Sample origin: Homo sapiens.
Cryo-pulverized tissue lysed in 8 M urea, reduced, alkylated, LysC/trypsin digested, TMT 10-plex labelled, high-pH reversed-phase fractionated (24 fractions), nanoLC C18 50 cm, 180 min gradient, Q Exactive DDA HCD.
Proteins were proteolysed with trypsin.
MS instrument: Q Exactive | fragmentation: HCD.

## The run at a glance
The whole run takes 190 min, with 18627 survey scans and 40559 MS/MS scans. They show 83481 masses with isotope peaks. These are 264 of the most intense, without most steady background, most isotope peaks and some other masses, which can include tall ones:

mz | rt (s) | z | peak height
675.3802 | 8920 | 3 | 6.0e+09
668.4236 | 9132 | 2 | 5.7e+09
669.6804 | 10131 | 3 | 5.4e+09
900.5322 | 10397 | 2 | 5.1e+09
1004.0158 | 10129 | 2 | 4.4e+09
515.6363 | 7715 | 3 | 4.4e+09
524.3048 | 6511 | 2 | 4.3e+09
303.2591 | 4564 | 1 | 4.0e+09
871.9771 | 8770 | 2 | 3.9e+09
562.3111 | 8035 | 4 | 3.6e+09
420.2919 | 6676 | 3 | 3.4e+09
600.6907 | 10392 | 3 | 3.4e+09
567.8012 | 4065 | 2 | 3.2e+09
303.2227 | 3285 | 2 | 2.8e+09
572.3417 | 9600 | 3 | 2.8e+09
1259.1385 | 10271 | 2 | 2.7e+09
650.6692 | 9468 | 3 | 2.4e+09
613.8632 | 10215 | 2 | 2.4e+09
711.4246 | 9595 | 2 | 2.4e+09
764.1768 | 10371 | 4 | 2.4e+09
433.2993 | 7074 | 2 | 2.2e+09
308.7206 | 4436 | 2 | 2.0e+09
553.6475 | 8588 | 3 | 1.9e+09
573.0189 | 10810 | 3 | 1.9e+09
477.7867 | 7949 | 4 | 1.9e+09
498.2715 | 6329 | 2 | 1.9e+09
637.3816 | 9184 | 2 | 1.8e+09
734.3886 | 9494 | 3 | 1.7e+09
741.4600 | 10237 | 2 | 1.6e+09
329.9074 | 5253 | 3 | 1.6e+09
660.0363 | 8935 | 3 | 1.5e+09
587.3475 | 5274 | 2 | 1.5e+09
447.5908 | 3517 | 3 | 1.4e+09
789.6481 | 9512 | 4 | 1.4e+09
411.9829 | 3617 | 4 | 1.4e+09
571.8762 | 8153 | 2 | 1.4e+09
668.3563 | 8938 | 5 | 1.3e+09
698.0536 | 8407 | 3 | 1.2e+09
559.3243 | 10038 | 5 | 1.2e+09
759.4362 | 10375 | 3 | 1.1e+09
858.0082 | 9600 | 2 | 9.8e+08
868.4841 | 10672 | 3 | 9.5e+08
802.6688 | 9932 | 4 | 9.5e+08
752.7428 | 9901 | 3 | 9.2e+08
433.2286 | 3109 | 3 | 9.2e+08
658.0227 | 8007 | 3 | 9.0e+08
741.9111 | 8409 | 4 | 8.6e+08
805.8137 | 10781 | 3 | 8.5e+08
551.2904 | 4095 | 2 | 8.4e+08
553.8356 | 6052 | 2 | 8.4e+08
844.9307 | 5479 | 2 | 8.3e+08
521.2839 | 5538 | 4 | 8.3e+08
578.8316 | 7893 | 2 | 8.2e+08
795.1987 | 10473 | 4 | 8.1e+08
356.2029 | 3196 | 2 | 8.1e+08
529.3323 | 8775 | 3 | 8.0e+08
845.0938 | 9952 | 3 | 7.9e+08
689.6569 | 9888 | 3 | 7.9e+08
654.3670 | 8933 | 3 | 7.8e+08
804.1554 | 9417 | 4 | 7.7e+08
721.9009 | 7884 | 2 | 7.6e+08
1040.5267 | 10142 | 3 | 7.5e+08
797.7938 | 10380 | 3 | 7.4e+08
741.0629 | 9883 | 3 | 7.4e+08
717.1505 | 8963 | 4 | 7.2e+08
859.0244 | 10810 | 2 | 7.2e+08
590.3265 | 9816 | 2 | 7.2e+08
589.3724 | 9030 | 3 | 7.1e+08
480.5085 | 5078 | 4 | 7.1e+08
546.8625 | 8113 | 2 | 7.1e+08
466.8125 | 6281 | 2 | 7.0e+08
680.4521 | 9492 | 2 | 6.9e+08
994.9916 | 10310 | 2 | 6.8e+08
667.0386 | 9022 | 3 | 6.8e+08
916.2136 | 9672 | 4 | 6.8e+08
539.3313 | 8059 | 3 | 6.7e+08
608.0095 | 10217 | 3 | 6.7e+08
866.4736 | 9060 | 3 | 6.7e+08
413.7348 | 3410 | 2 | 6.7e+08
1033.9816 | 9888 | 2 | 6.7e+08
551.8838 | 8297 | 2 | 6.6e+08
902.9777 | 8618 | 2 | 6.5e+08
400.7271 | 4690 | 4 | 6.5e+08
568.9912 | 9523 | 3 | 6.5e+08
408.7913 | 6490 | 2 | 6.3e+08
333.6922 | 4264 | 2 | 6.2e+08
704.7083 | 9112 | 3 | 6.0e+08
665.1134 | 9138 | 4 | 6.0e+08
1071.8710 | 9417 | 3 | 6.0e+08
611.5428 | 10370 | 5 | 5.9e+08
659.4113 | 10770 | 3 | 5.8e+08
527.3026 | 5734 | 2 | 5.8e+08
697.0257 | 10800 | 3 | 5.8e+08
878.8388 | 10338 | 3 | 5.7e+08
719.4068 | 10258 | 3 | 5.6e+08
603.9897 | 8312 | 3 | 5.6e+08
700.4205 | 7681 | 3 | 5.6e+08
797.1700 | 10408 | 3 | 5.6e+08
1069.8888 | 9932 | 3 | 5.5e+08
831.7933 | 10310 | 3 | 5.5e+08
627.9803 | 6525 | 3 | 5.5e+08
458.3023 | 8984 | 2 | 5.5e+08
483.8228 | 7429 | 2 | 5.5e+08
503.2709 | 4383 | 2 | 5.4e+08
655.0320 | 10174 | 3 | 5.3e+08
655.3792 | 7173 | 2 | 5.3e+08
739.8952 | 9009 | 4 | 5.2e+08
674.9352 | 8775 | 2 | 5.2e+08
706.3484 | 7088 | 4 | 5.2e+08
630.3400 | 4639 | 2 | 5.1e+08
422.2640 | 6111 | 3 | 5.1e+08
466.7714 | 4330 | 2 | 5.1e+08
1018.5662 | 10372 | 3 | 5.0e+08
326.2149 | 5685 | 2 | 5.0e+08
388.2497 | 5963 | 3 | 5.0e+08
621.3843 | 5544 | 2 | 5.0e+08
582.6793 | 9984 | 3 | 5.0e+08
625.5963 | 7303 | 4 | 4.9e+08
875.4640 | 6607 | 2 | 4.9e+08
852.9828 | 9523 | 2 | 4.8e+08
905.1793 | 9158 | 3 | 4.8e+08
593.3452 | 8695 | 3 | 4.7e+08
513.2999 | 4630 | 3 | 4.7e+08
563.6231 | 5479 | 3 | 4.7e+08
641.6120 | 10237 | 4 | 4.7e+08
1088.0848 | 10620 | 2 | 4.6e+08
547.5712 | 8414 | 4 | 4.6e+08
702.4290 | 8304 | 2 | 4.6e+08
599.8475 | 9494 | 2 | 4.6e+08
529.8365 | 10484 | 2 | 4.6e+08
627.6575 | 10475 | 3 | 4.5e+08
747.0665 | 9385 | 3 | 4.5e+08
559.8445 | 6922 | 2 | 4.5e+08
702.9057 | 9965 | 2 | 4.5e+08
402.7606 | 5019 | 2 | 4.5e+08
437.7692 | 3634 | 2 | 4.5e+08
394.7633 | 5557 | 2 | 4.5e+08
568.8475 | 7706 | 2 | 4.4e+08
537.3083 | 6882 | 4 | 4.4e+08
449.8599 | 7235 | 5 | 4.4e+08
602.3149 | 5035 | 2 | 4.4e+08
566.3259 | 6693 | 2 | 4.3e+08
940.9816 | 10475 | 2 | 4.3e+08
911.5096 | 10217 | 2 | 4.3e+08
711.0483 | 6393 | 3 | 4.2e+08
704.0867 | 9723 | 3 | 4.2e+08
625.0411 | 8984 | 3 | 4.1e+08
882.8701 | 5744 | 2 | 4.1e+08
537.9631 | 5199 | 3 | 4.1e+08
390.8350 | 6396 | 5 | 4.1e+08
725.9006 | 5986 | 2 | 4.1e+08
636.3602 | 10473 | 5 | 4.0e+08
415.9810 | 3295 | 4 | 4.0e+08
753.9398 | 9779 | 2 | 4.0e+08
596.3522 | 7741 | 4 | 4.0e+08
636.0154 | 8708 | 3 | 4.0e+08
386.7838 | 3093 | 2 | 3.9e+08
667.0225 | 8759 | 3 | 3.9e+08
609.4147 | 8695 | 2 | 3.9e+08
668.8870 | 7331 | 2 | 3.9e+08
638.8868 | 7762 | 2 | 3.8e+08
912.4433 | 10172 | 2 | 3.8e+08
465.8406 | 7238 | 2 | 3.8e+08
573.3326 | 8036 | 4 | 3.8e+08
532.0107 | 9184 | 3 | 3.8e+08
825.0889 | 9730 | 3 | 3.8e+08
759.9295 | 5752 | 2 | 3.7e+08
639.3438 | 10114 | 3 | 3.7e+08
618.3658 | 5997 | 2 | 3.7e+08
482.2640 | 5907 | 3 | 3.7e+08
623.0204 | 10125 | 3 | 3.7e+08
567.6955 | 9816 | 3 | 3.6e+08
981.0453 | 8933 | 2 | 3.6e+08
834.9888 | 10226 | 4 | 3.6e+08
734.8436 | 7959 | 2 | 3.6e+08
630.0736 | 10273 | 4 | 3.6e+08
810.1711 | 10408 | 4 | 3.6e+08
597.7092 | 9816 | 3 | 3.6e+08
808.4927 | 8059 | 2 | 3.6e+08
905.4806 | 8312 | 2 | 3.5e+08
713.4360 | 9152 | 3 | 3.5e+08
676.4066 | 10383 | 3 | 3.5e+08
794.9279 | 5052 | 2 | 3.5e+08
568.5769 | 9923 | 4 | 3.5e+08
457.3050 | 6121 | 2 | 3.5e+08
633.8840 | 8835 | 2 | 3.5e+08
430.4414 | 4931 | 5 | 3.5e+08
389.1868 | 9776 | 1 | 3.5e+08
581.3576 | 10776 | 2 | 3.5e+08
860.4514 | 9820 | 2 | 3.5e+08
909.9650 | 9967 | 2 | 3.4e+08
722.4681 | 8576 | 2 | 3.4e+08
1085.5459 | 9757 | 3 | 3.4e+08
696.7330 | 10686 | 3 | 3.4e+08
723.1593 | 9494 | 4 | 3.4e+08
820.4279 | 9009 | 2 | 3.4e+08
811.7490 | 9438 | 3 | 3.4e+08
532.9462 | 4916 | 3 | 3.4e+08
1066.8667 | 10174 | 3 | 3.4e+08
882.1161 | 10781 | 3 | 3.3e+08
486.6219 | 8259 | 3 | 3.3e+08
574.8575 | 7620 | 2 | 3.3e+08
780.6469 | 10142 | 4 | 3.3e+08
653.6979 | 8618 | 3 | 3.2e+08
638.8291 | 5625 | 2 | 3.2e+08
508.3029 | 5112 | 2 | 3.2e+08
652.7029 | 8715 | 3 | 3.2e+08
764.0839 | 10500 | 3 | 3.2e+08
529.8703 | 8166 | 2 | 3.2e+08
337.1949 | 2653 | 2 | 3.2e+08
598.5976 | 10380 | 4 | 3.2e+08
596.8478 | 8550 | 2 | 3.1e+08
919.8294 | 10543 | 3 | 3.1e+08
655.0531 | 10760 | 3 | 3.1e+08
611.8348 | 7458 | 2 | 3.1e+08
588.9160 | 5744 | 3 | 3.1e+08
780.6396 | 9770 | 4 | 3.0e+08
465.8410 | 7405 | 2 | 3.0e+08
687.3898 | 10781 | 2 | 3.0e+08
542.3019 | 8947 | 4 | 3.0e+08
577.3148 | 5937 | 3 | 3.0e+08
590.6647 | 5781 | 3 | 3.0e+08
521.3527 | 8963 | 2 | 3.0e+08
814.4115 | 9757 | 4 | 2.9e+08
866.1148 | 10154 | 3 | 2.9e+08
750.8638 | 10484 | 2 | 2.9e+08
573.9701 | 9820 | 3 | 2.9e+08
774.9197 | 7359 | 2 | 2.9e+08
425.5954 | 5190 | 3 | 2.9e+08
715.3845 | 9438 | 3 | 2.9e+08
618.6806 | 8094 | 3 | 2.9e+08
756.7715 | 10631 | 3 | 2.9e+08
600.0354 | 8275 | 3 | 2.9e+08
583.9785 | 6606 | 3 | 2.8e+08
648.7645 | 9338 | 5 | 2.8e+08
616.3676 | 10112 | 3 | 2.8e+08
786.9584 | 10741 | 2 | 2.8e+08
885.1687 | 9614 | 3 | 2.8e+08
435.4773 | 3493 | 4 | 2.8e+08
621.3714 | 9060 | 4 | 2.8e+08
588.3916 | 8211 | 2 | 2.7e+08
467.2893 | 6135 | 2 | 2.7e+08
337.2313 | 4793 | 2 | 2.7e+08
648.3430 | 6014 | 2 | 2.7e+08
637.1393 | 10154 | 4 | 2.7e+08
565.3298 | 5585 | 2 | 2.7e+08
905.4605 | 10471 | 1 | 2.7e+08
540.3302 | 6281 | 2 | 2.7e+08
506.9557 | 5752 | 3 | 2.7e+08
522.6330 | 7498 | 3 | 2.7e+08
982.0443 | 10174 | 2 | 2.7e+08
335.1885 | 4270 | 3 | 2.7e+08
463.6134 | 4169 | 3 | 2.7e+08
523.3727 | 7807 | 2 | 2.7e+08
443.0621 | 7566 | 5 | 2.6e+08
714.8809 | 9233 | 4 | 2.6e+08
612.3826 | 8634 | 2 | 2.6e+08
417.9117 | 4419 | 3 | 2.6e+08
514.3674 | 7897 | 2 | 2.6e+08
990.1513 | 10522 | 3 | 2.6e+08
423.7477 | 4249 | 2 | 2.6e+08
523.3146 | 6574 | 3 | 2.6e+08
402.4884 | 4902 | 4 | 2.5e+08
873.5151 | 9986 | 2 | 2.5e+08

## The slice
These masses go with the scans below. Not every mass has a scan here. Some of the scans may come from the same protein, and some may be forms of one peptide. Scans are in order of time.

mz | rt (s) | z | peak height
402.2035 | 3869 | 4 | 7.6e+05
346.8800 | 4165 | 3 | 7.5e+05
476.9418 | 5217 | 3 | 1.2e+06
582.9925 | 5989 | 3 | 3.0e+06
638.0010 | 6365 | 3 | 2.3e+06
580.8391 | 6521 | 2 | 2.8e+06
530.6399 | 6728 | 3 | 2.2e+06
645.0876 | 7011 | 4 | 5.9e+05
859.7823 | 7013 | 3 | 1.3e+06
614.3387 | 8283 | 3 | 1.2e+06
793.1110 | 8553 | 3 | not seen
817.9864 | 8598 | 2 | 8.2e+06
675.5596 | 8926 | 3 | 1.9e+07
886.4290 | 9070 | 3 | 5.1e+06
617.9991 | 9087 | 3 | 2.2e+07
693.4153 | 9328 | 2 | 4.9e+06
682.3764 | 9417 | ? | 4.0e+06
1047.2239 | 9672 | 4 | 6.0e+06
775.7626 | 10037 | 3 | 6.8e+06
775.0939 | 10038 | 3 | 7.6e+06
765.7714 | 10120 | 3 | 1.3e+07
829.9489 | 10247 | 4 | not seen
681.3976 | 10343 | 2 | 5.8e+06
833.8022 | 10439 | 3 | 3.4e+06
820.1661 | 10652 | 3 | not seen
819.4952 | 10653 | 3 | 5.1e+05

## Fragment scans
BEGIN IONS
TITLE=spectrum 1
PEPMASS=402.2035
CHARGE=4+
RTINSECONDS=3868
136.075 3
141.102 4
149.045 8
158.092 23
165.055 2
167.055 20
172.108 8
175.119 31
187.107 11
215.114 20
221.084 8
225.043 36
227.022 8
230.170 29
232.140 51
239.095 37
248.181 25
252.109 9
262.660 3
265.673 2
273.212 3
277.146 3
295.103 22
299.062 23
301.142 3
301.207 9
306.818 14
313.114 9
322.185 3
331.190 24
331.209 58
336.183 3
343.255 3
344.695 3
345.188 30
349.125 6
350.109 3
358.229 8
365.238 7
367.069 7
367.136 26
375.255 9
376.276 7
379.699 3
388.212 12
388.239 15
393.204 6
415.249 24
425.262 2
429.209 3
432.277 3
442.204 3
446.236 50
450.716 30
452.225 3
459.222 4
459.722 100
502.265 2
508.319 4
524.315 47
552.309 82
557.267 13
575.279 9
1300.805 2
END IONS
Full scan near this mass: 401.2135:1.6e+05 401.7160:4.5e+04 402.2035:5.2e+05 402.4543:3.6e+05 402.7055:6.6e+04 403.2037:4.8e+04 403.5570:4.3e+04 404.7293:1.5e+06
Possible identities:
1. [TMT6plex]-AGGHHNDLEDVGR [99%]
Identified fragments:
175.12: y1
232.14: y2
331.21: y3
446.24: y4
575.28: y5
459.22: y8^2+
301.21: b1
358.23: b2
415.25: b3
552.31: b4
345.19: b5^2+
459.72: b7^2+
306.82: b7^3+
158.09: y1-NH3
215.11: y2-NH3
429.21: y4-NH3
557.27: y5-H2O
336.18: b5-H2O^2+
393.20: b6-H2O^2+
450.72: b7-H2O^2+
273.21: a1
524.32: a4
252.11: int HN
367.14: int HND
230.17: tag ion

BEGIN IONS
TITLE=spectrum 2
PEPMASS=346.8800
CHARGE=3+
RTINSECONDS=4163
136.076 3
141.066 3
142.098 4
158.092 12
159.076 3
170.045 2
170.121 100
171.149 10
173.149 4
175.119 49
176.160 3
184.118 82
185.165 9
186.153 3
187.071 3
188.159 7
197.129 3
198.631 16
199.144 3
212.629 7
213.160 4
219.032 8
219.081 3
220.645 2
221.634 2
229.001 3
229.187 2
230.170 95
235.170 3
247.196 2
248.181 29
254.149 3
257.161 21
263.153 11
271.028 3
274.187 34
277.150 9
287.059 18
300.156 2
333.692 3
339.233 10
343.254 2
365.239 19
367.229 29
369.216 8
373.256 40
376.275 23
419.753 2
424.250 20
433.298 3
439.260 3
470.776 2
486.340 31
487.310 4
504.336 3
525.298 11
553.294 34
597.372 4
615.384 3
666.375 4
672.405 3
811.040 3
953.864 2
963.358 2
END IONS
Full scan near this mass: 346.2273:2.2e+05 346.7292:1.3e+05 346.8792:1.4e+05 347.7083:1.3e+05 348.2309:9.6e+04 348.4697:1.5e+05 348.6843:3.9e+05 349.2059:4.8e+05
Possible identities:
1. [TMT6plex]-HGELVVR [99%]
Identified fragments:
175.12: y1
274.19: y2
373.26: y3
486.34: y4
615.38: y5
672.41: y6
367.23: b1
184.12: b1^2+
424.25: b2
212.63: b2^2+
553.29: b3
277.15: b3^2+
666.38: b4
333.69: b4^2+
158.09: y1-NH3
257.16: y2-NH3
597.37: y5-H2O
339.23: a1
525.30: a3
159.08: int GE-CO
171.15: int VV-CO
185.17: int LV-CO
187.07: int GE
199.14: int VV
213.16: int LV
300.16: int GEL
230.17: tag ion

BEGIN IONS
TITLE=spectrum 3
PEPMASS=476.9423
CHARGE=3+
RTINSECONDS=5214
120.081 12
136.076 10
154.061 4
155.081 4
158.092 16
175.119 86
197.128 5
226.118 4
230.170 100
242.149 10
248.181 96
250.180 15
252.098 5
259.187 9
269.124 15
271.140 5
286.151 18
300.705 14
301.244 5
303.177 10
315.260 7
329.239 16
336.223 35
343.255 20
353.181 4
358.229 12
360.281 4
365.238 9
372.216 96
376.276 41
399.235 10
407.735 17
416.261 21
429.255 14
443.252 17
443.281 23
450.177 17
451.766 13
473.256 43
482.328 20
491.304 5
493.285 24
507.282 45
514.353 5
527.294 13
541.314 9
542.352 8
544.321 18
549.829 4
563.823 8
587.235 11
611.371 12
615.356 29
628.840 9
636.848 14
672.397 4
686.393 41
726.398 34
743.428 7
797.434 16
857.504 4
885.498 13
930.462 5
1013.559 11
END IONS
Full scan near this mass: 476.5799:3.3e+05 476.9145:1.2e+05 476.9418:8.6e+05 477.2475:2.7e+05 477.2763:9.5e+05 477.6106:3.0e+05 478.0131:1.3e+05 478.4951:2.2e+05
Possible identities:
1. [TMT6plex]-LREDAAQLQR [99%]
Identified fragments:
175.12: y1
303.18: y2
416.26: y3
544.32: y4
615.36: y5
686.39: y6
930.46: y8
343.26: b1
250.18: b2^2+
743.43: b4
372.22: b4^2+
407.74: b5^2+
885.50: b6
443.25: b6^2+
1013.56: b7
507.28: b7^2+
563.82: b8^2+
158.09: y1-NH3
286.15: y2-NH3
399.24: y3-NH3
527.29: y4-NH3
482.33: b2-NH3
611.37: b3-NH3
726.40: b4-NH3
797.43: b5-NH3
315.26: a1
857.50: a6
242.15: int QL
271.14: int AAQ
230.17: tag ion

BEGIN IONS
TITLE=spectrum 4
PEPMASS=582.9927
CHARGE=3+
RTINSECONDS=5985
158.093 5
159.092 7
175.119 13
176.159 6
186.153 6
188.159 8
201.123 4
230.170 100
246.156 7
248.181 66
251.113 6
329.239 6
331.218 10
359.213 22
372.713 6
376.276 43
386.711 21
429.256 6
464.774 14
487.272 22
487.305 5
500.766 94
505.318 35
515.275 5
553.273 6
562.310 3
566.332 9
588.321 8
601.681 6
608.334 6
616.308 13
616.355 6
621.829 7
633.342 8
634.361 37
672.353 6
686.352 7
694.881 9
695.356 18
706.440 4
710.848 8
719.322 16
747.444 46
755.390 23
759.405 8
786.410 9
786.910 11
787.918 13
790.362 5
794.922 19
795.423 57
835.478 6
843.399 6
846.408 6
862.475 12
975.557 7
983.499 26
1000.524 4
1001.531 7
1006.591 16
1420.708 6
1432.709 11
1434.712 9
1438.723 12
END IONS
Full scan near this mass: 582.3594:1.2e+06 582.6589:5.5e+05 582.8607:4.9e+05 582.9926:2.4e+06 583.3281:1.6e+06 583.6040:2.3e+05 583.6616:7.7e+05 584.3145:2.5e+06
Possible identities:
1. [TMT6plex]-EQERLDIEEK[TMT6plex] [99%]
Identified fragments:
376.28: y1
505.32: y2
634.36: y3
747.44: y4
862.48: y5
975.56: y6
566.33: y7^2+
694.88: y9^2+
359.21: b1
487.27: b2
616.31: b3
386.71: b4^2+
1000.52: b6
500.77: b6^2+
621.83: b8^2+
686.35: b9^2+
487.31: y2-H2O
616.36: y3-H2O
755.39: b4-NH3
983.50: b6-NH3
331.22: a1
588.32: a3
230.17: tag ion

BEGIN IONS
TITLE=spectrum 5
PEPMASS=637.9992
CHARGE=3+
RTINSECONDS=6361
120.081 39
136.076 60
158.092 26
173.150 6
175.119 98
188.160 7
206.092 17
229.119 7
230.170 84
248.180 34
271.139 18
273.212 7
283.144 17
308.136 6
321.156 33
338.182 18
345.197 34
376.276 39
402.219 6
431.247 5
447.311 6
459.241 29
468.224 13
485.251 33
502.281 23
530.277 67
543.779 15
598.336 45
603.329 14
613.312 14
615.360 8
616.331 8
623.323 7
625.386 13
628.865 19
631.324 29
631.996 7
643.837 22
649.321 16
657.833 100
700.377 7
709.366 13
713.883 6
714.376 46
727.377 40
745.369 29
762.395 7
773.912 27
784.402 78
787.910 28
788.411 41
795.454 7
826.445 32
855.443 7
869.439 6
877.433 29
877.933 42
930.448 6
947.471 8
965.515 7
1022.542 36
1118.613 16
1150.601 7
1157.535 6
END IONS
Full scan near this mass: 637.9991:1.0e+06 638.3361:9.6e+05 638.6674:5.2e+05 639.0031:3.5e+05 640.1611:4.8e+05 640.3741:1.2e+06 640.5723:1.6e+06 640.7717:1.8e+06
Possible identities:
1. [TMT6plex]-DGGATNQGRVEIFYR [99%]
Identified fragments:
175.12: y1
338.18: y2
485.25: y3
598.34: y4
727.38: y5
826.45: y6
784.40: y14^2+
345.20: b1
402.22: b2
459.24: b3
530.28: b4
631.32: b5
745.37: b6
930.45: b8
543.78: b9^2+
657.83: b11^2+
714.38: b12^2+
787.91: b13^2+
869.44: b14^2+
158.09: y1-NH3
321.16: y2-NH3
468.22: y3-NH3
709.37: y5-H2O
965.52: y7-NH3
1022.54: y8-NH3
1150.60: y9-NH3
613.31: b5-H2O
649.32: b11-NH3^2+
431.25: a3
502.28: a4
603.33: a5
632.00: precursor-H2O^3+
229.12: int VE
120.08: F immonium
136.08: Y immonium
230.17: tag ion
788.41: b13^2+ iso1

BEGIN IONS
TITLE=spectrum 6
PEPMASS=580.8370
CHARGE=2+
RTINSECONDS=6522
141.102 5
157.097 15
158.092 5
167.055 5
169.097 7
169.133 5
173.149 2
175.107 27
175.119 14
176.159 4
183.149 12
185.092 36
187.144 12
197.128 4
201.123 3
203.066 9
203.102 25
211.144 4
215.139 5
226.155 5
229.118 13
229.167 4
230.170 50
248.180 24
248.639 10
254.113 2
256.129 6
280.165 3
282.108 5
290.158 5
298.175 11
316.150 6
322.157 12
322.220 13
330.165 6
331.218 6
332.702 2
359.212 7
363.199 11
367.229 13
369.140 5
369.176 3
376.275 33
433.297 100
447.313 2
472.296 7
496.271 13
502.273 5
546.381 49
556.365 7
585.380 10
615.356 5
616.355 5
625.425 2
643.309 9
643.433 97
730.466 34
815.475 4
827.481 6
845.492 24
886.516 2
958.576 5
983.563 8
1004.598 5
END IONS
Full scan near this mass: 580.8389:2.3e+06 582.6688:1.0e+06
Possible identities:
1. TTLDSPLGK[TMT6plex] [99%]
Identified fragments:
376.28: y1
433.30: y2
546.38: y3
643.43: y4
322.22: y4^2+
730.47: y5
845.49: y6
958.58: y7
203.10: b2
625.43: y4-H2O
827.48: y6-H2O
185.09: b2-H2O
298.18: b3-H2O
175.11: a2
183.15: int PL-CO
187.14: int TL-CO
197.13: int TL-H2O
201.12: int LD-CO
203.07: int DS
211.14: int PL
215.14: int TL
229.12: int LD
316.15: int LDS
330.17: int TLD
230.17: tag ion

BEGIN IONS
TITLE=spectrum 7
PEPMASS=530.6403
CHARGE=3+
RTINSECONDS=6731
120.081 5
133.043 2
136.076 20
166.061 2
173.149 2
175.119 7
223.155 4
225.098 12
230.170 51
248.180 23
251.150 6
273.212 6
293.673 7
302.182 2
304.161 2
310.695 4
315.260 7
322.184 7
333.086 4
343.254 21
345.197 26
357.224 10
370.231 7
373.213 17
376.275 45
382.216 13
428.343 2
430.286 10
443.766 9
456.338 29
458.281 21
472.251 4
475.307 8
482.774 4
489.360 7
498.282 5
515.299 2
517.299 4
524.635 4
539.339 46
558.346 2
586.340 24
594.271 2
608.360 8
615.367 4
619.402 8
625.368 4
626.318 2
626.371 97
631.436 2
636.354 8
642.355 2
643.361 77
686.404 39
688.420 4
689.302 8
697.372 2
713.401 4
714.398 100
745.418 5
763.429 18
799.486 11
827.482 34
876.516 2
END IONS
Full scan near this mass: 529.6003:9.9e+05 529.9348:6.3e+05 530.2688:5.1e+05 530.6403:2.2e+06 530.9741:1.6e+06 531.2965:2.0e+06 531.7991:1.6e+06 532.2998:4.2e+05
Possible identities:
1. [TMT6plex]-DIQGALHSYK[TMT6plex] [99%]
Identified fragments:
376.28: y1
539.34: y2
626.37: y3
763.43: y4
382.22: y4^2+
876.52: y5
345.20: b1
458.28: b2
586.34: b3
643.36: b4
714.40: b5
827.48: b6
482.77: b7^2+
608.36: y3-H2O
745.42: y4-H2O
373.21: y4-H2O^2+
697.37: b5-NH3
430.29: a2
558.35: a3
615.37: a4
686.40: a5
799.49: a6
524.64: precursor-H2O^3+
223.16: int LH-CO
225.10: int HS
251.15: int LH
136.08: Y immonium
230.17: tag ion

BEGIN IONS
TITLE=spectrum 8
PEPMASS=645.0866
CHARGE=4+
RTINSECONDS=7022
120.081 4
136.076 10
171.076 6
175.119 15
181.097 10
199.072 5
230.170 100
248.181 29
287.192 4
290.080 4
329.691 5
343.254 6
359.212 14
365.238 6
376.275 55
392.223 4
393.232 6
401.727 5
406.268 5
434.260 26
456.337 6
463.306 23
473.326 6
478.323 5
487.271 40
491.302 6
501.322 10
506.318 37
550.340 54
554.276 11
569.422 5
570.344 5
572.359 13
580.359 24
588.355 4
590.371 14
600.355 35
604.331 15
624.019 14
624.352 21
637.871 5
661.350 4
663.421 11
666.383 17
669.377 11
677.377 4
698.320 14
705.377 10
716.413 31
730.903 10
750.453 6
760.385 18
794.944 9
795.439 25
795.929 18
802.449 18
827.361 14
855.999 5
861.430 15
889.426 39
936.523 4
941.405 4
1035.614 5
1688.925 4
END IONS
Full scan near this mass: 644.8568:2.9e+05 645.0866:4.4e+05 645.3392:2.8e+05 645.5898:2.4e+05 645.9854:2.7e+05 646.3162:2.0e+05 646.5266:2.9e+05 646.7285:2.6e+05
Possible identities:
1. [TMT6plex]-EQIC[Carbamidomethyl]EVEEGDK[TMT6plex]PDVDK[TMT6plex] [99%]
Identified fragments:
376.28: y1
491.30: y2
590.37: y3
802.45: y5
401.73: y5^2+
580.36: y6^2+
637.87: y7^2+
666.38: y8^2+
730.90: y9^2+
359.21: b1
487.27: b2
600.36: b3
760.39: b4
889.43: b5
572.36: a3
861.43: a5
570.34: int DK[TMT6plex]P
230.17: tag ion

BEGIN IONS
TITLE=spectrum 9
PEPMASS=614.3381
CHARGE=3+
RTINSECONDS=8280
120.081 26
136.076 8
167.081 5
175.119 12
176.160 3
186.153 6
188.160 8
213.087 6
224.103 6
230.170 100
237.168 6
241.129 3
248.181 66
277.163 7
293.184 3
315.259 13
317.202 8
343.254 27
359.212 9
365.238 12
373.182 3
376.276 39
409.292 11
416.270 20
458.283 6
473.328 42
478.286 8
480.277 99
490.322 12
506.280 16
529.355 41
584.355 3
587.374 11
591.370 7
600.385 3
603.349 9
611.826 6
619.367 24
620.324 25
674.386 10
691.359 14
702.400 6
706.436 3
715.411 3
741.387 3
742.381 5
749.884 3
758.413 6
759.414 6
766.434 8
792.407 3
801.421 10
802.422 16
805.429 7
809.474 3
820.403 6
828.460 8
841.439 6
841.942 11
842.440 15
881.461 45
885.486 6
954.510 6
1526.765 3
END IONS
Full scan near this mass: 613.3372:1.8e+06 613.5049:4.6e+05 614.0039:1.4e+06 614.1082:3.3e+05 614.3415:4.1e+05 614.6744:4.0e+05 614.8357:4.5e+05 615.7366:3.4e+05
Possible identities:
1. [TMT6plex]-LFEFDTRDNPK[TMT6plex] via the M+1 peak [99%]
Identified fragments:
376.28: y1
473.33: y2
237.17: y2^2+
587.37: y3
702.40: y4
480.28: y6^2+
343.25: b1
490.32: b2
619.37: b3
766.43: b4
881.46: b5
315.26: a1
591.37: a3
373.18: int DTR
120.08: F immonium
230.17: tag ion

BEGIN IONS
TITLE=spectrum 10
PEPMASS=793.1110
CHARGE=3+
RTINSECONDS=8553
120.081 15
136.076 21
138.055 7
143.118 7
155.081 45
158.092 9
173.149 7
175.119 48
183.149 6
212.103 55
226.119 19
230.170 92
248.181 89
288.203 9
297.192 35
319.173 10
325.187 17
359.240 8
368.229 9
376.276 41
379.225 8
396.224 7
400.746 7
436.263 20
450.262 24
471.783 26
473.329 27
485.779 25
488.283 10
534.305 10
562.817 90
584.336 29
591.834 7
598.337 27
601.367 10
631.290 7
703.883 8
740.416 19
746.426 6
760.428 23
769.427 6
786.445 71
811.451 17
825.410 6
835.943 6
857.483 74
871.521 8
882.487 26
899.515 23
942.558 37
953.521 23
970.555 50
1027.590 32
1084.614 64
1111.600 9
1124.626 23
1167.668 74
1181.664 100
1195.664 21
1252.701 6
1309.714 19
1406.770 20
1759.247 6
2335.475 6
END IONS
Possible identities:
1. [TMT6plex]-ERLEAAAPGAPGGLAGQLEALR via the M+1 peak [98%]
Identified fragments:
175.12: y1
288.20: y2
359.24: y3
488.28: y4
601.37: y5
786.45: y7
857.48: y8
1027.59: y10
1084.61: y11
1181.66: y12
1252.70: y13
1309.71: y14
379.23: b4^2+
899.52: b6
450.26: b6^2+
970.56: b7
485.78: b7^2+
534.31: b8^2+
1124.63: b9
562.82: b9^2+
1195.66: b10
598.34: b10^2+
1406.77: b13
703.88: b13^2+
760.43: b14^2+
158.09: y1-NH3
584.34: y5-NH3
769.43: y7-NH3
740.42: b4-NH3
811.45: b5-NH3
882.49: b6-NH3
953.52: b7-NH3
871.52: a6
942.56: a7
1167.67: a10
155.08: int PG
212.10: int PGG
226.12: int APG
325.19: int PGGL
396.22: int PGGLA
230.17: tag ion

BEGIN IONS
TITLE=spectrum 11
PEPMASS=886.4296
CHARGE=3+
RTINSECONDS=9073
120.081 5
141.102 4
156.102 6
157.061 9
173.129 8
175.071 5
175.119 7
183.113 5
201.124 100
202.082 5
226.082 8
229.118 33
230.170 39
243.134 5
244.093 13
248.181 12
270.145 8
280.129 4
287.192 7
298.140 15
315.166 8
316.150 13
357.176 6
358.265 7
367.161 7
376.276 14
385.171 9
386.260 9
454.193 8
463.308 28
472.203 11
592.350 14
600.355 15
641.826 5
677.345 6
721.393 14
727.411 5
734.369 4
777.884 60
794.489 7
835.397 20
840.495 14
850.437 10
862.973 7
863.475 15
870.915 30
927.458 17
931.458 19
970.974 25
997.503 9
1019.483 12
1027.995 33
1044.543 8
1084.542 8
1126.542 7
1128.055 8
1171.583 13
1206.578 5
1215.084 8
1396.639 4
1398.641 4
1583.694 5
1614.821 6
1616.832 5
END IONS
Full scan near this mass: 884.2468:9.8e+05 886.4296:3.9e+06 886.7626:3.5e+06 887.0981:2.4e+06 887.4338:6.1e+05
Possible identities:
1. DISSSLNSLADSNAREFEEESK[TMT6plex] [99%]
Identified fragments:
376.28: y1
463.31: y2
592.35: y3
721.39: y4
850.44: y5
997.50: y6
1126.54: y7
641.83: y8^2+
677.35: y9^2+
734.37: y10^2+
777.88: y11^2+
835.40: y12^2+
870.92: y13^2+
927.46: y14^2+
970.97: y15^2+
1028.00: y16^2+
1084.54: y17^2+
1128.06: y18^2+
1215.08: y20^2+
229.12: b2
316.15: b3
358.27: y1-H2O
1019.48: y16-NH3^2+
1206.58: y20-NH3^2+
298.14: b3-H2O
385.17: b4-H2O
472.20: b5-H2O
201.12: a2
157.06: int SS-H2O
175.07: int SS
202.08: int NS
315.17: int SLN
120.08: F immonium
230.17: tag ion

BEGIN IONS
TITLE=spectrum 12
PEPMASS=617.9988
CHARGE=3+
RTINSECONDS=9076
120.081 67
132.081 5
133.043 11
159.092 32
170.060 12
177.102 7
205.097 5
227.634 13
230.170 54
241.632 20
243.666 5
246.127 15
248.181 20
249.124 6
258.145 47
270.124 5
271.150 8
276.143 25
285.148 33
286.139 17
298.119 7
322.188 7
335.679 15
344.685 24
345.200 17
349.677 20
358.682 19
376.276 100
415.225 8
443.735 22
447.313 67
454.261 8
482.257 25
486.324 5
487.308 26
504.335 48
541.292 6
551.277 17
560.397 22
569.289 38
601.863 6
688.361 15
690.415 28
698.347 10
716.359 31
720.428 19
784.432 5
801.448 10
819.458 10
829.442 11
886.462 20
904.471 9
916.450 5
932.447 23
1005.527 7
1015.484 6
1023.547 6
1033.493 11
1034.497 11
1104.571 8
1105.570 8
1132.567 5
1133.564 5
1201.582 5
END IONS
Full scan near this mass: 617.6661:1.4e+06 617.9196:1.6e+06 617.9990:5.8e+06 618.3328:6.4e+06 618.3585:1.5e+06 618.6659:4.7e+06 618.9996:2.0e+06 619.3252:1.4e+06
Possible identities:
1. [TMT6plex]-DHSFLGFEWQK[TMT6plex] [99%]
Identified fragments:
376.28: y1
504.34: y2
690.42: y3
819.46: y4
1023.55: y6
345.20: b1
482.26: b2
241.63: b2^2+
569.29: b3
285.15: b3^2+
716.36: b4
358.68: b4^2+
829.44: b5
415.23: b5^2+
886.46: b6
443.74: b6^2+
486.32: y2-H2O
487.31: y2-NH3
801.45: y4-H2O
551.28: b3-H2O
276.14: b3-H2O^2+
698.35: b4-H2O
349.68: b4-H2O^2+
454.26: a2
541.29: a3
688.36: a4
177.10: int GF-CO
205.10: int GF
120.08: F immonium
159.09: W immonium
230.17: tag ion

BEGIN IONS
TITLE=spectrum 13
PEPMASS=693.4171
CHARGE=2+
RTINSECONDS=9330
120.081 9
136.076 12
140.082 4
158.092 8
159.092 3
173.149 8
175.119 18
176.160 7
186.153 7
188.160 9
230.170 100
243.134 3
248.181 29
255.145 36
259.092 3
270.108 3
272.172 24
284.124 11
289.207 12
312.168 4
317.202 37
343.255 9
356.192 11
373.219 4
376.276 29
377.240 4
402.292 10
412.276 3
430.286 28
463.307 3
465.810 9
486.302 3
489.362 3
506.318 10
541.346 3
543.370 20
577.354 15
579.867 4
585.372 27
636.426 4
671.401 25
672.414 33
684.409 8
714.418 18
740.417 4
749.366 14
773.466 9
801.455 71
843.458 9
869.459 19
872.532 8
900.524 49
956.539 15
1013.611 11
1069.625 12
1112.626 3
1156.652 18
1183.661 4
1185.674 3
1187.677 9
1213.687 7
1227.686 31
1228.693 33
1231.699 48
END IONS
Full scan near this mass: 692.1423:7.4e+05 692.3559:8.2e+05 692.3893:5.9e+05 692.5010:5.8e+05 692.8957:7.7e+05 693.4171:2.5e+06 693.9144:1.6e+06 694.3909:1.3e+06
Possible identities:
1. [TMT6plex]-LSLAQTGLTPR [99%]
Identified fragments:
175.12: y1
272.17: y2
373.22: y3
486.30: y4
843.46: y8
956.54: y9
343.26: b1
430.29: b2
543.37: b3
900.52: b7
1013.61: b8
158.09: y1-NH3
255.15: y2-NH3
356.19: y3-NH3
412.28: b2-H2O
402.29: a2
872.53: a7
684.41: precursor-H2O^2+
230.17: tag ion

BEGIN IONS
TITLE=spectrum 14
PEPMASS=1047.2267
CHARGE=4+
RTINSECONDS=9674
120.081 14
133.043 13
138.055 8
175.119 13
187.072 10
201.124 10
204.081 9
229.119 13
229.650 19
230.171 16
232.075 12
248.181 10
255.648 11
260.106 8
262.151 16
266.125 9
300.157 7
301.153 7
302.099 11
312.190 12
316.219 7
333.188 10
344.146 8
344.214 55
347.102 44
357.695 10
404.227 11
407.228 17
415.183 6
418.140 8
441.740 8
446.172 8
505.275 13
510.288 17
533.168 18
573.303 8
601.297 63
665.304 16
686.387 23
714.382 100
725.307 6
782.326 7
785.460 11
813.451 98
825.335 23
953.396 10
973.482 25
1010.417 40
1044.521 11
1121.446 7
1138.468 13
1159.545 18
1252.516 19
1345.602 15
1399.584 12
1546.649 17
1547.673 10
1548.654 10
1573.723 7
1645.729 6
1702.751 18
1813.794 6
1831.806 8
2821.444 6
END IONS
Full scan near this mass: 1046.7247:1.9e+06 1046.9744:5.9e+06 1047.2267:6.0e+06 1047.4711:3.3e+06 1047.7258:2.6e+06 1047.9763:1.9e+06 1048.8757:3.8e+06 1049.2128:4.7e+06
Possible identities:
1. [TMT6plex]-NPC[Carbamidomethyl]IVC[Carbamidomethyl]ADADLDLAVEC[Carbamidomethyl]AHQGVFFNQGQC[Carbamidomethyl]C[Carbamidomethyl]TAASR via the M+2 peak [98%]
Identified fragments:
175.12: y1
262.15: y2
333.19: y3
404.23: y4
505.28: y5
665.30: y6
825.34: y7
953.40: y8
1010.42: y9
1138.47: y10
1252.52: y11
1399.58: y12
1546.65: y13
1645.73: y14
1702.75: y15
344.21: b1
601.30: b3
714.38: b4
813.45: b5
973.48: b6
1044.52: b7
1159.55: b8
1345.60: b10
1573.72: b12
1121.45: y10-NH3
1813.79: y16-NH3
1831.81: b30-NH3^2+
316.22: a1
573.30: a3
686.39: a4
785.46: a5
187.07: int AD
201.12: int DL-CO
204.08: int C[Carbamidomethyl]A-CO
229.12: int DL
232.08: int C[Carbamidomethyl]A
260.11: int VC[Carbamidomethyl]
266.13: int HQ
300.16: int ADL
302.10: int DAD
344.15: int DLD
347.10: int C[Carbamidomethyl]AD
415.18: int DADL
418.14: int C[Carbamidomethyl]ADA
446.17: int VC[Carbamidomethyl]AD
120.08: F immonium
133.04: C(cam) immonium
230.17: tag ion

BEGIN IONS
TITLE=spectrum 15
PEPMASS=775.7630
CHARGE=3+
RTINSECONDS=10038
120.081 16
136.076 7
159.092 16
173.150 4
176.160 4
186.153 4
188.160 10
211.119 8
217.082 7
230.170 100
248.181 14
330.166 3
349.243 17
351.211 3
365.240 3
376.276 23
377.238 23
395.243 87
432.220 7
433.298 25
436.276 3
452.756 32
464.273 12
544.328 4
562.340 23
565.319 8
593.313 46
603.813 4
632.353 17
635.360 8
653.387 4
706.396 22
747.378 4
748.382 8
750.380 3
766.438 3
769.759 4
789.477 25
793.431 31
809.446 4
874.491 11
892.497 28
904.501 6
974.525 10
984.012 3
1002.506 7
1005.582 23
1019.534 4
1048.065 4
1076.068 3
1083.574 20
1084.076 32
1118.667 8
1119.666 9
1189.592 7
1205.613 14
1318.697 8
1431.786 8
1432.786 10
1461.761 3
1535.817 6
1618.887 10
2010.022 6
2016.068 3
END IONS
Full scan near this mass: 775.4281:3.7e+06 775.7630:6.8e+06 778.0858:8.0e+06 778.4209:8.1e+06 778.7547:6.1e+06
Possible identities:
1. [TMT6plex]-FSEISVLIWDDAREGK[TMT6plex] via the M+2 peak [99%]
Identified fragments:
376.28: y1
433.30: y2
562.34: y3
789.48: y5
395.24: y5^2+
904.50: y6
452.76: y6^2+
1019.53: y7
1205.61: y8
1318.70: y9
1431.79: y10
809.45: y12^2+
377.24: b1
464.27: b2
593.31: b3
706.40: b4
793.43: b5
892.50: b6
1005.58: b7
1118.67: b8
544.33: y3-H2O
351.21: y4-NH3^2+
1002.51: y7-NH3
874.49: b6-H2O
349.24: a1
436.28: a2
565.32: a3
217.08: int SE
330.17: int SEI
120.08: F immonium
159.09: W immonium
230.17: tag ion
1119.67: b8 iso1
1432.79: y10 iso1

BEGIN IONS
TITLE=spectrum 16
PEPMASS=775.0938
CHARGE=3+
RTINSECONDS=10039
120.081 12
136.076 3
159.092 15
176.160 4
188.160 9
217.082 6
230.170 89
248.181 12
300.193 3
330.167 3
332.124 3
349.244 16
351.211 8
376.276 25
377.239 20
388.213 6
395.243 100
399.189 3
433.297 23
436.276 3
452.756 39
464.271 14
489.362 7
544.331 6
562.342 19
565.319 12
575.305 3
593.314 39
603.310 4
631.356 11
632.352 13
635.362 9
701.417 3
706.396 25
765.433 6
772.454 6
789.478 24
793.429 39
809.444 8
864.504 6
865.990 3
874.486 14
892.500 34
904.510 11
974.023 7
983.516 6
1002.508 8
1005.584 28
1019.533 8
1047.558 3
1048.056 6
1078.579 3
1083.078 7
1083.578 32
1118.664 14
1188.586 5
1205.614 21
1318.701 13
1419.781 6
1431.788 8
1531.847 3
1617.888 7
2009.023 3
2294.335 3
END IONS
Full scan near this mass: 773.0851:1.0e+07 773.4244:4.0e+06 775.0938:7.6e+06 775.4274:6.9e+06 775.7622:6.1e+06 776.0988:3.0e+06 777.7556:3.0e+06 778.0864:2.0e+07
Possible identities:
1. [TMT6plex]-FSEISVLIWDDAREGK[TMT6plex] [99%]
Identified fragments:
376.28: y1
433.30: y2
562.34: y3
789.48: y5
395.24: y5^2+
904.51: y6
452.76: y6^2+
1019.53: y7
1205.61: y8
603.31: y8^2+
1318.70: y9
1431.79: y10
1617.89: y12
809.44: y12^2+
865.99: y13^2+
974.02: y15^2+
377.24: b1
464.27: b2
593.31: b3
706.40: b4
793.43: b5
892.50: b6
1005.58: b7
1118.66: b8
1419.78: b10
544.33: y3-H2O
701.42: y4-NH3
351.21: y4-NH3^2+
772.45: y5-NH3
1002.51: y7-NH3
1188.59: y8-NH3
575.31: b3-H2O
874.49: b6-H2O
349.24: a1
436.28: a2
565.32: a3
765.43: a5
864.50: a6
217.08: int SE
300.19: int ISV
330.17: int SEI
120.08: F immonium
159.09: W immonium
230.17: tag ion

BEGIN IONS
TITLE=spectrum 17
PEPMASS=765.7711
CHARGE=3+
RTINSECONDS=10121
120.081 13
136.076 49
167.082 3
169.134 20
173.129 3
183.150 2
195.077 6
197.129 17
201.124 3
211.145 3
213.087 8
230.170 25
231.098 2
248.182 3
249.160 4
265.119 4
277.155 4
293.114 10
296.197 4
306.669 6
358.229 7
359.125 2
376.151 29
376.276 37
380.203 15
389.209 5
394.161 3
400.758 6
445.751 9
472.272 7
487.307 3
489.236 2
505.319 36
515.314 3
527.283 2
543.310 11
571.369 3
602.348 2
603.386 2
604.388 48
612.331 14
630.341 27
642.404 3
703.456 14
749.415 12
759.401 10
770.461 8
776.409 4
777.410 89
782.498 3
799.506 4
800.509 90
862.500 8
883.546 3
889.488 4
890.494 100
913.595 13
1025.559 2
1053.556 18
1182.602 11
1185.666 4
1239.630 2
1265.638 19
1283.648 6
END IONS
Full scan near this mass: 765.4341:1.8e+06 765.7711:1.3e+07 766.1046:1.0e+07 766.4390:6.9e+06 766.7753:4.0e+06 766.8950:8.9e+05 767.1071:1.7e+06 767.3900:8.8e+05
Possible identities:
1. [TMT6plex]-QNASFLYETVLPVVEK[TMT6plex] [99%]
Identified fragments:
376.28: y1
505.32: y2
604.39: y3
703.46: y4
800.51: y5
400.76: y5^2+
913.60: y6
358.23: b1
472.27: b2
543.31: b3
630.34: b4
777.41: b5
890.49: b6
1053.56: b7
1182.60: b8
1283.65: b9
487.31: y2-H2O
782.50: y5-H2O
612.33: b4-H2O
759.40: b5-H2O
1265.64: b9-H2O
515.31: a3
602.35: a4
749.42: a5
862.50: a6
1025.56: a7
169.13: int PV-CO
173.13: int TV-CO
183.15: int LP-CO
197.13: int PV
201.12: int TV
211.15: int LP
213.09: int ET-H2O
231.10: int ET
249.16: int LY-CO
265.12: int YE-CO
277.16: int LY
293.11: int YE
296.20: int PVV
376.15: int YET-H2O
394.16: int YET
120.08: F immonium
136.08: Y immonium
230.17: tag ion

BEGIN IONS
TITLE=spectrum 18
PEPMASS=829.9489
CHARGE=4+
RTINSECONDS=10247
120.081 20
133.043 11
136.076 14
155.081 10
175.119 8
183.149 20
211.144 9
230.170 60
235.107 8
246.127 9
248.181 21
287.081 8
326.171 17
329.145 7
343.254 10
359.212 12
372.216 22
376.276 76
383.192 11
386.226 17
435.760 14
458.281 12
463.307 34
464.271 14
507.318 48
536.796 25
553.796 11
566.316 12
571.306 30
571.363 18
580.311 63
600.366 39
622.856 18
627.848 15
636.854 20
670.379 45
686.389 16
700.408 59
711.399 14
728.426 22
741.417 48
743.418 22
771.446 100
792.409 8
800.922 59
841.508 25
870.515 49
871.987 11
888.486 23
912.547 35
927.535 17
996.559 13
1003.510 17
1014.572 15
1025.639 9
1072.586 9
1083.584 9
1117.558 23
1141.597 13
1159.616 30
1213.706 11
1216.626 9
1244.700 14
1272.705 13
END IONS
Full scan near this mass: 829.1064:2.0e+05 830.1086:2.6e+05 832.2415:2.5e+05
Possible identities:
1. [TMT6plex]-EVLEAVGSC[Carbamidomethyl]LGEVGPIDFSTIAIQHSK[TMT6plex] via the M+2 peak [99%]
Identified fragments:
376.28: y1
463.31: y2
600.37: y3
728.43: y4
841.51: y5
912.55: y6
1025.64: y7
1213.71: y9
871.99: y14^2+
359.21: b1
458.28: b2
571.36: b3
700.41: b4
771.45: b5
870.52: b6
927.54: b7
1014.57: b8
711.40: y4-NH3
996.56: b8-H2O
326.17: int PID
383.19: int EVGP
120.08: F immonium
133.04: C(cam) immonium
230.17: tag ion

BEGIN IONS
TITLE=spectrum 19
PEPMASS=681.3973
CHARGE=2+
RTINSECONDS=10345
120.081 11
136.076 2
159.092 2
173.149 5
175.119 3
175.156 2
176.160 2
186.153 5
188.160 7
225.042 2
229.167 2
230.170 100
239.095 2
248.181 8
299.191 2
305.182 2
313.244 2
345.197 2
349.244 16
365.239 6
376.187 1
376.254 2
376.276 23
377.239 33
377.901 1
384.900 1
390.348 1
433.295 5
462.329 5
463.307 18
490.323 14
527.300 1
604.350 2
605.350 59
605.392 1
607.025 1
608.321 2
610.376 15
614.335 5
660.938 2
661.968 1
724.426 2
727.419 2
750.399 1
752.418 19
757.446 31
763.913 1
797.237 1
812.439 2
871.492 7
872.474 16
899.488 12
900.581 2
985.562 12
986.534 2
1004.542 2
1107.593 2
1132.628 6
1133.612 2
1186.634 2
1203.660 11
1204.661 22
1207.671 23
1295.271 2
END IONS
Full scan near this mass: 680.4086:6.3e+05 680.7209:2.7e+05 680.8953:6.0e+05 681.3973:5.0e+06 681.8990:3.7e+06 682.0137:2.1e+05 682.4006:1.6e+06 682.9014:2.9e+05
Possible identities:
1. [TMT6plex]-FLDFFSK[TMT6plex] [99%]
Identified fragments:
376.28: y1
463.31: y2
610.38: y3
757.45: y4
872.47: y5
985.56: y6
377.24: b1
490.32: b2
605.35: b3
752.42: b4
899.49: b5
349.24: a1
462.33: a2
724.43: a4
871.49: a5
376.19: int LDF
120.08: F immonium
230.17: tag ion

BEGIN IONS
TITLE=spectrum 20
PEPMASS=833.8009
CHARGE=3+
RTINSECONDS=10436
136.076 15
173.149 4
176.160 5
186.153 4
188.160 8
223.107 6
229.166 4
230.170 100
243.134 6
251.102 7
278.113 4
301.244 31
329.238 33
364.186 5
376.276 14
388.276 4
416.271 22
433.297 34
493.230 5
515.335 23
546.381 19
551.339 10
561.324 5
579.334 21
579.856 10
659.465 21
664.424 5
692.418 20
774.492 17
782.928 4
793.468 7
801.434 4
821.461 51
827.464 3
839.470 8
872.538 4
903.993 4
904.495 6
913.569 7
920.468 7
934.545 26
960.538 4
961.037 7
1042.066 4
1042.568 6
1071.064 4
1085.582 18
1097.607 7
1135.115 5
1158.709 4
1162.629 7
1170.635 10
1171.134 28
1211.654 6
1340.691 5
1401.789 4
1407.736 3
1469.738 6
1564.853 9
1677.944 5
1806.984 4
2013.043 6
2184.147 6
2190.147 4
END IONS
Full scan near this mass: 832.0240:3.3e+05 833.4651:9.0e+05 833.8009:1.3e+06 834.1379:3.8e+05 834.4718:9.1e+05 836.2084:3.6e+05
Possible identities:
1. [TMT6plex]-VSYLEIYNEEVRDLLGK[TMT6plex] via the M+1 peak [99%]
Identified fragments:
376.28: y1
433.30: y2
546.38: y3
659.47: y4
774.49: y5
515.34: y7^2+
1158.71: y8
579.86: y8^2+
1401.79: y10
1564.85: y11
782.93: y11^2+
1677.94: y12
839.47: y12^2+
1806.98: y13
903.99: y13^2+
960.54: y14^2+
1042.07: y15^2+
1085.58: y16^2+
329.24: b1
416.27: b2
579.33: b3
692.42: b4
821.46: b5
934.55: b6
1097.61: b7
1211.65: b8
1340.69: b9
1469.74: b10
920.47: b13^2+
913.57: y6-NH3
561.32: b3-H2O
301.24: a1
388.28: a2
551.34: a3
664.42: a4
793.47: a5
827.46: precursor-H2O^3+
223.11: int SY-CO
243.13: int LE
251.10: int SY
278.11: int YN
364.19: int SYL
493.23: int SYLE
136.08: Y immonium
230.17: tag ion
904.50: y13^2+ iso1
961.04: y14^2+ iso1
1042.57: y15^2+ iso1

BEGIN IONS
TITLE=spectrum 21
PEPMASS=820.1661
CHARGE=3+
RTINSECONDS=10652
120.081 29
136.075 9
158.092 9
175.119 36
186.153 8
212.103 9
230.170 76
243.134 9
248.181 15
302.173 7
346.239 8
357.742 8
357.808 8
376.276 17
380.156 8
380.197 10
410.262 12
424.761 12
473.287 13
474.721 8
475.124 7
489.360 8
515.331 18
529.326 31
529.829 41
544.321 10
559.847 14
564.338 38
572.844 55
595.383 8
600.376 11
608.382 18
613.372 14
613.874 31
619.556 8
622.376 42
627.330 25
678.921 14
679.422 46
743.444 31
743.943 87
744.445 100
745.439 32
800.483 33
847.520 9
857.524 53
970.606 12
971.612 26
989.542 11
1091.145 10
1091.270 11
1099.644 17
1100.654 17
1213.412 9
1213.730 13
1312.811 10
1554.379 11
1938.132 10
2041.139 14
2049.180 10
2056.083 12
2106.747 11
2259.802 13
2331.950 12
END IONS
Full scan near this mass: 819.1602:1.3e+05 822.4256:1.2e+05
Possible identities:
1. [TMT6plex]-MK[TMT6plex]EPLSVLEILSLIQQR via the M+3 peak [99%]
Identified fragments:
175.12: y1
544.32: y4
744.45: y6
857.52: y7
970.61: y8
1099.64: y9
847.52: b3
529.33: b5^2+
572.84: b6^2+
622.38: b7^2+
678.92: b8^2+
743.44: b9^2+
158.09: y1-NH3
564.34: b6-NH3^2+
613.37: b7-H2O^2+
613.87: b7-NH3^2+
230.17: tag ion
529.83: b5^2+ iso1
679.42: b8^2+ iso1
743.94: b9^2+ iso1
971.61: y8 iso1
1100.65: y9 iso1

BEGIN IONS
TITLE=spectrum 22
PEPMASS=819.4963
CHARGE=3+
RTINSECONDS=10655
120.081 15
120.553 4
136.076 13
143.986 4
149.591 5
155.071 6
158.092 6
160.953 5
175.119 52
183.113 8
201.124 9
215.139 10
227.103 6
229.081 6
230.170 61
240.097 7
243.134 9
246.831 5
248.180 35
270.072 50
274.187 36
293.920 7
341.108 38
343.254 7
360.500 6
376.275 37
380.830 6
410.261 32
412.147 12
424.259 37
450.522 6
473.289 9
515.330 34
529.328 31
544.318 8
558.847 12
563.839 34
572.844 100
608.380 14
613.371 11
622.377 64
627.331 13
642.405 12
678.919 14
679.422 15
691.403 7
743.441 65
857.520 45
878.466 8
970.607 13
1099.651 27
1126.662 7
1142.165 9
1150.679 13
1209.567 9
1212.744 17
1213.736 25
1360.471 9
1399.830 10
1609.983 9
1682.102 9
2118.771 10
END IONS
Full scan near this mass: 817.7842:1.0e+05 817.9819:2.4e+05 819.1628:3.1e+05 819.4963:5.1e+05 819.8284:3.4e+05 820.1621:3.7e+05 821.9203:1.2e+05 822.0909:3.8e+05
Possible identities:
1. [TMT6plex]-MK[TMT6plex]EPLSVLEILSLIQQR via the M+1 peak [99%]
Identified fragments:
175.12: y1
544.32: y4
857.52: y7
970.61: y8
1099.65: y9
424.26: b3^2+
529.33: b5^2+
572.84: b6^2+
622.38: b7^2+
678.92: b8^2+
743.44: b9^2+
158.09: y1-NH3
691.40: y12-NH3^2+
1126.66: b6-H2O
563.84: b6-H2O^2+
613.37: b7-H2O^2+
183.11: int LS-H2O
201.12: int LS
215.14: int LE-CO
227.10: int EP
243.13: int LE
230.17: tag ion
679.42: b8^2+ iso1

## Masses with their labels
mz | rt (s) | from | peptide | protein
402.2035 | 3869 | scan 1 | [TMT6plex]-AGGHHNDLEDVGR | AARS2
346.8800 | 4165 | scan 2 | [TMT6plex]-HGELVVR | EEF1D
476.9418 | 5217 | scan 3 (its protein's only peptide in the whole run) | [TMT6plex]-LREDAAQLQR | EXOC3L2 (rests on one peptide)
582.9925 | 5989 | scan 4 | [TMT6plex]-EQERLDIEEK[TMT6plex] | KIF3A
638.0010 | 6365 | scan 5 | [TMT6plex]-DGGATNQGRVEIFYR | LGALS3BP
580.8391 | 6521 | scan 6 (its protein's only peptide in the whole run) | TTLDSPLGK[TMT6plex] | MGMT (rests on one peptide)
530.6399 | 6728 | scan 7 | [TMT6plex]-DIQGALHSYK[TMT6plex] | EXOC8
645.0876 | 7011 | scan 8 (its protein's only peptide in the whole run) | [TMT6plex]-EQIC[Carbamidomethyl]EVEEGDK[TMT6plex]PDVDK[TMT6plex] | ALDH1A3 (rests on one peptide)
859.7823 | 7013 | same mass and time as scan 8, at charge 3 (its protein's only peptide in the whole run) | [TMT6plex]-EQIC[Carbamidomethyl]EVEEGDK[TMT6plex]PDVDK[TMT6plex] | ALDH1A3 (rests on one peptide)
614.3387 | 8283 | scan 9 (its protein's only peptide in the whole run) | [TMT6plex]-LFEFDTRDNPK[TMT6plex] via the M+1 peak | WDR45 (rests on one peptide)
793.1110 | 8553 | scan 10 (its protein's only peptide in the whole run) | [TMT6plex]-ERLEAAAPGAPGGLAGQLEALR via the M+1 peak | EXOC3L2 (rests on one peptide)
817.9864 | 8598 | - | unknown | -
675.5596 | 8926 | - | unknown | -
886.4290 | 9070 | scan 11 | DISSSLNSLADSNAREFEEESK[TMT6plex] | MTA2
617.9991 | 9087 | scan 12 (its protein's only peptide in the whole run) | [TMT6plex]-DHSFLGFEWQK[TMT6plex] | SKAP2 (rests on one peptide)
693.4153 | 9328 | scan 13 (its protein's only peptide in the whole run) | [TMT6plex]-LSLAQTGLTPR | CARMIL2 (rests on one peptide)
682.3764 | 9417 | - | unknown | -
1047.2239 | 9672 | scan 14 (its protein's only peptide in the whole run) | [TMT6plex]-NPC[Carbamidomethyl]IVC[Carbamidomethyl]ADADLDLAVEC[Carbamidomethyl]AHQGVFFNQGQC[Carbamidomethyl]C[Carbamidomethyl]TAASR via the M+2 peak | ALDH1A3 (rests on one peptide)
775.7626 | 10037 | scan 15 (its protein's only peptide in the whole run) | [TMT6plex]-FSEISVLIWDDAREGK[TMT6plex] via the M+2 peak | WDR45 (rests on one peptide)
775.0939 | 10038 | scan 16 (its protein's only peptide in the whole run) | [TMT6plex]-FSEISVLIWDDAREGK[TMT6plex] | WDR45 (rests on one peptide)
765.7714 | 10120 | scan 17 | [TMT6plex]-QNASFLYETVLPVVEK[TMT6plex] | EXOC8
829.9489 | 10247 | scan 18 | [TMT6plex]-EVLEAVGSC[Carbamidomethyl]LGEVGPIDFSTIAIQHSK[TMT6plex] via the M+2 peak | ATM
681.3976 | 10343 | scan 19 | [TMT6plex]-FLDFFSK[TMT6plex] | ATM
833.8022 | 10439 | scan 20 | [TMT6plex]-VSYLEIYNEEVRDLLGK[TMT6plex] via the M+1 peak | KIF3A
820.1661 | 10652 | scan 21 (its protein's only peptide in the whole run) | [TMT6plex]-MK[TMT6plex]EPLSVLEILSLIQQR via the M+3 peak | EXOC3L2 (rests on one peptide)
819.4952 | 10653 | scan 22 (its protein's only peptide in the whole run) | [TMT6plex]-MK[TMT6plex]EPLSVLEILSLIQQR via the M+1 peak | EXOC3L2 (rests on one peptide)

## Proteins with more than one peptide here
- Scans 3, 10, 21 and 22: 3 peptides of Exocyst complex component 3-like protein 2 (EXOC3L2, Q2M3D2). These scans cover residues 169-185, 299-320 and 652-661 of its 802 residues.
- Scans 4 and 20: 2 peptides of Kinesin-like protein KIF3A (KIF3A, Q9Y496). These scans cover residues 147-163 and 522-531 of its 699 residues.
- Scans 7 and 17: 2 peptides of Exocyst complex component 8 (EXOC8, Q8IYI6). These scans cover residues 550-559 and 676-691 of its 725 residues.
- Scans 8 and 14: 2 peptides of Retinaldehyde dehydrogenase 3 (ALDH1A3, P47895). These scans cover residues 58-73 and 285-319 of its 512 residues.
- Scans 9, 15 and 16: 2 peptides of WD repeat domain phosphoinositide-interacting protein 4 (WDR45, Q9Y484). These scans cover residues 74-89 and 135-145 of its 360 residues.
- Scans 18 and 19: 2 peptides of Serine-protein kinase ATM (ATM, Q13315). These scans cover residues 209-215 and 1666-1692 of its 3056 residues.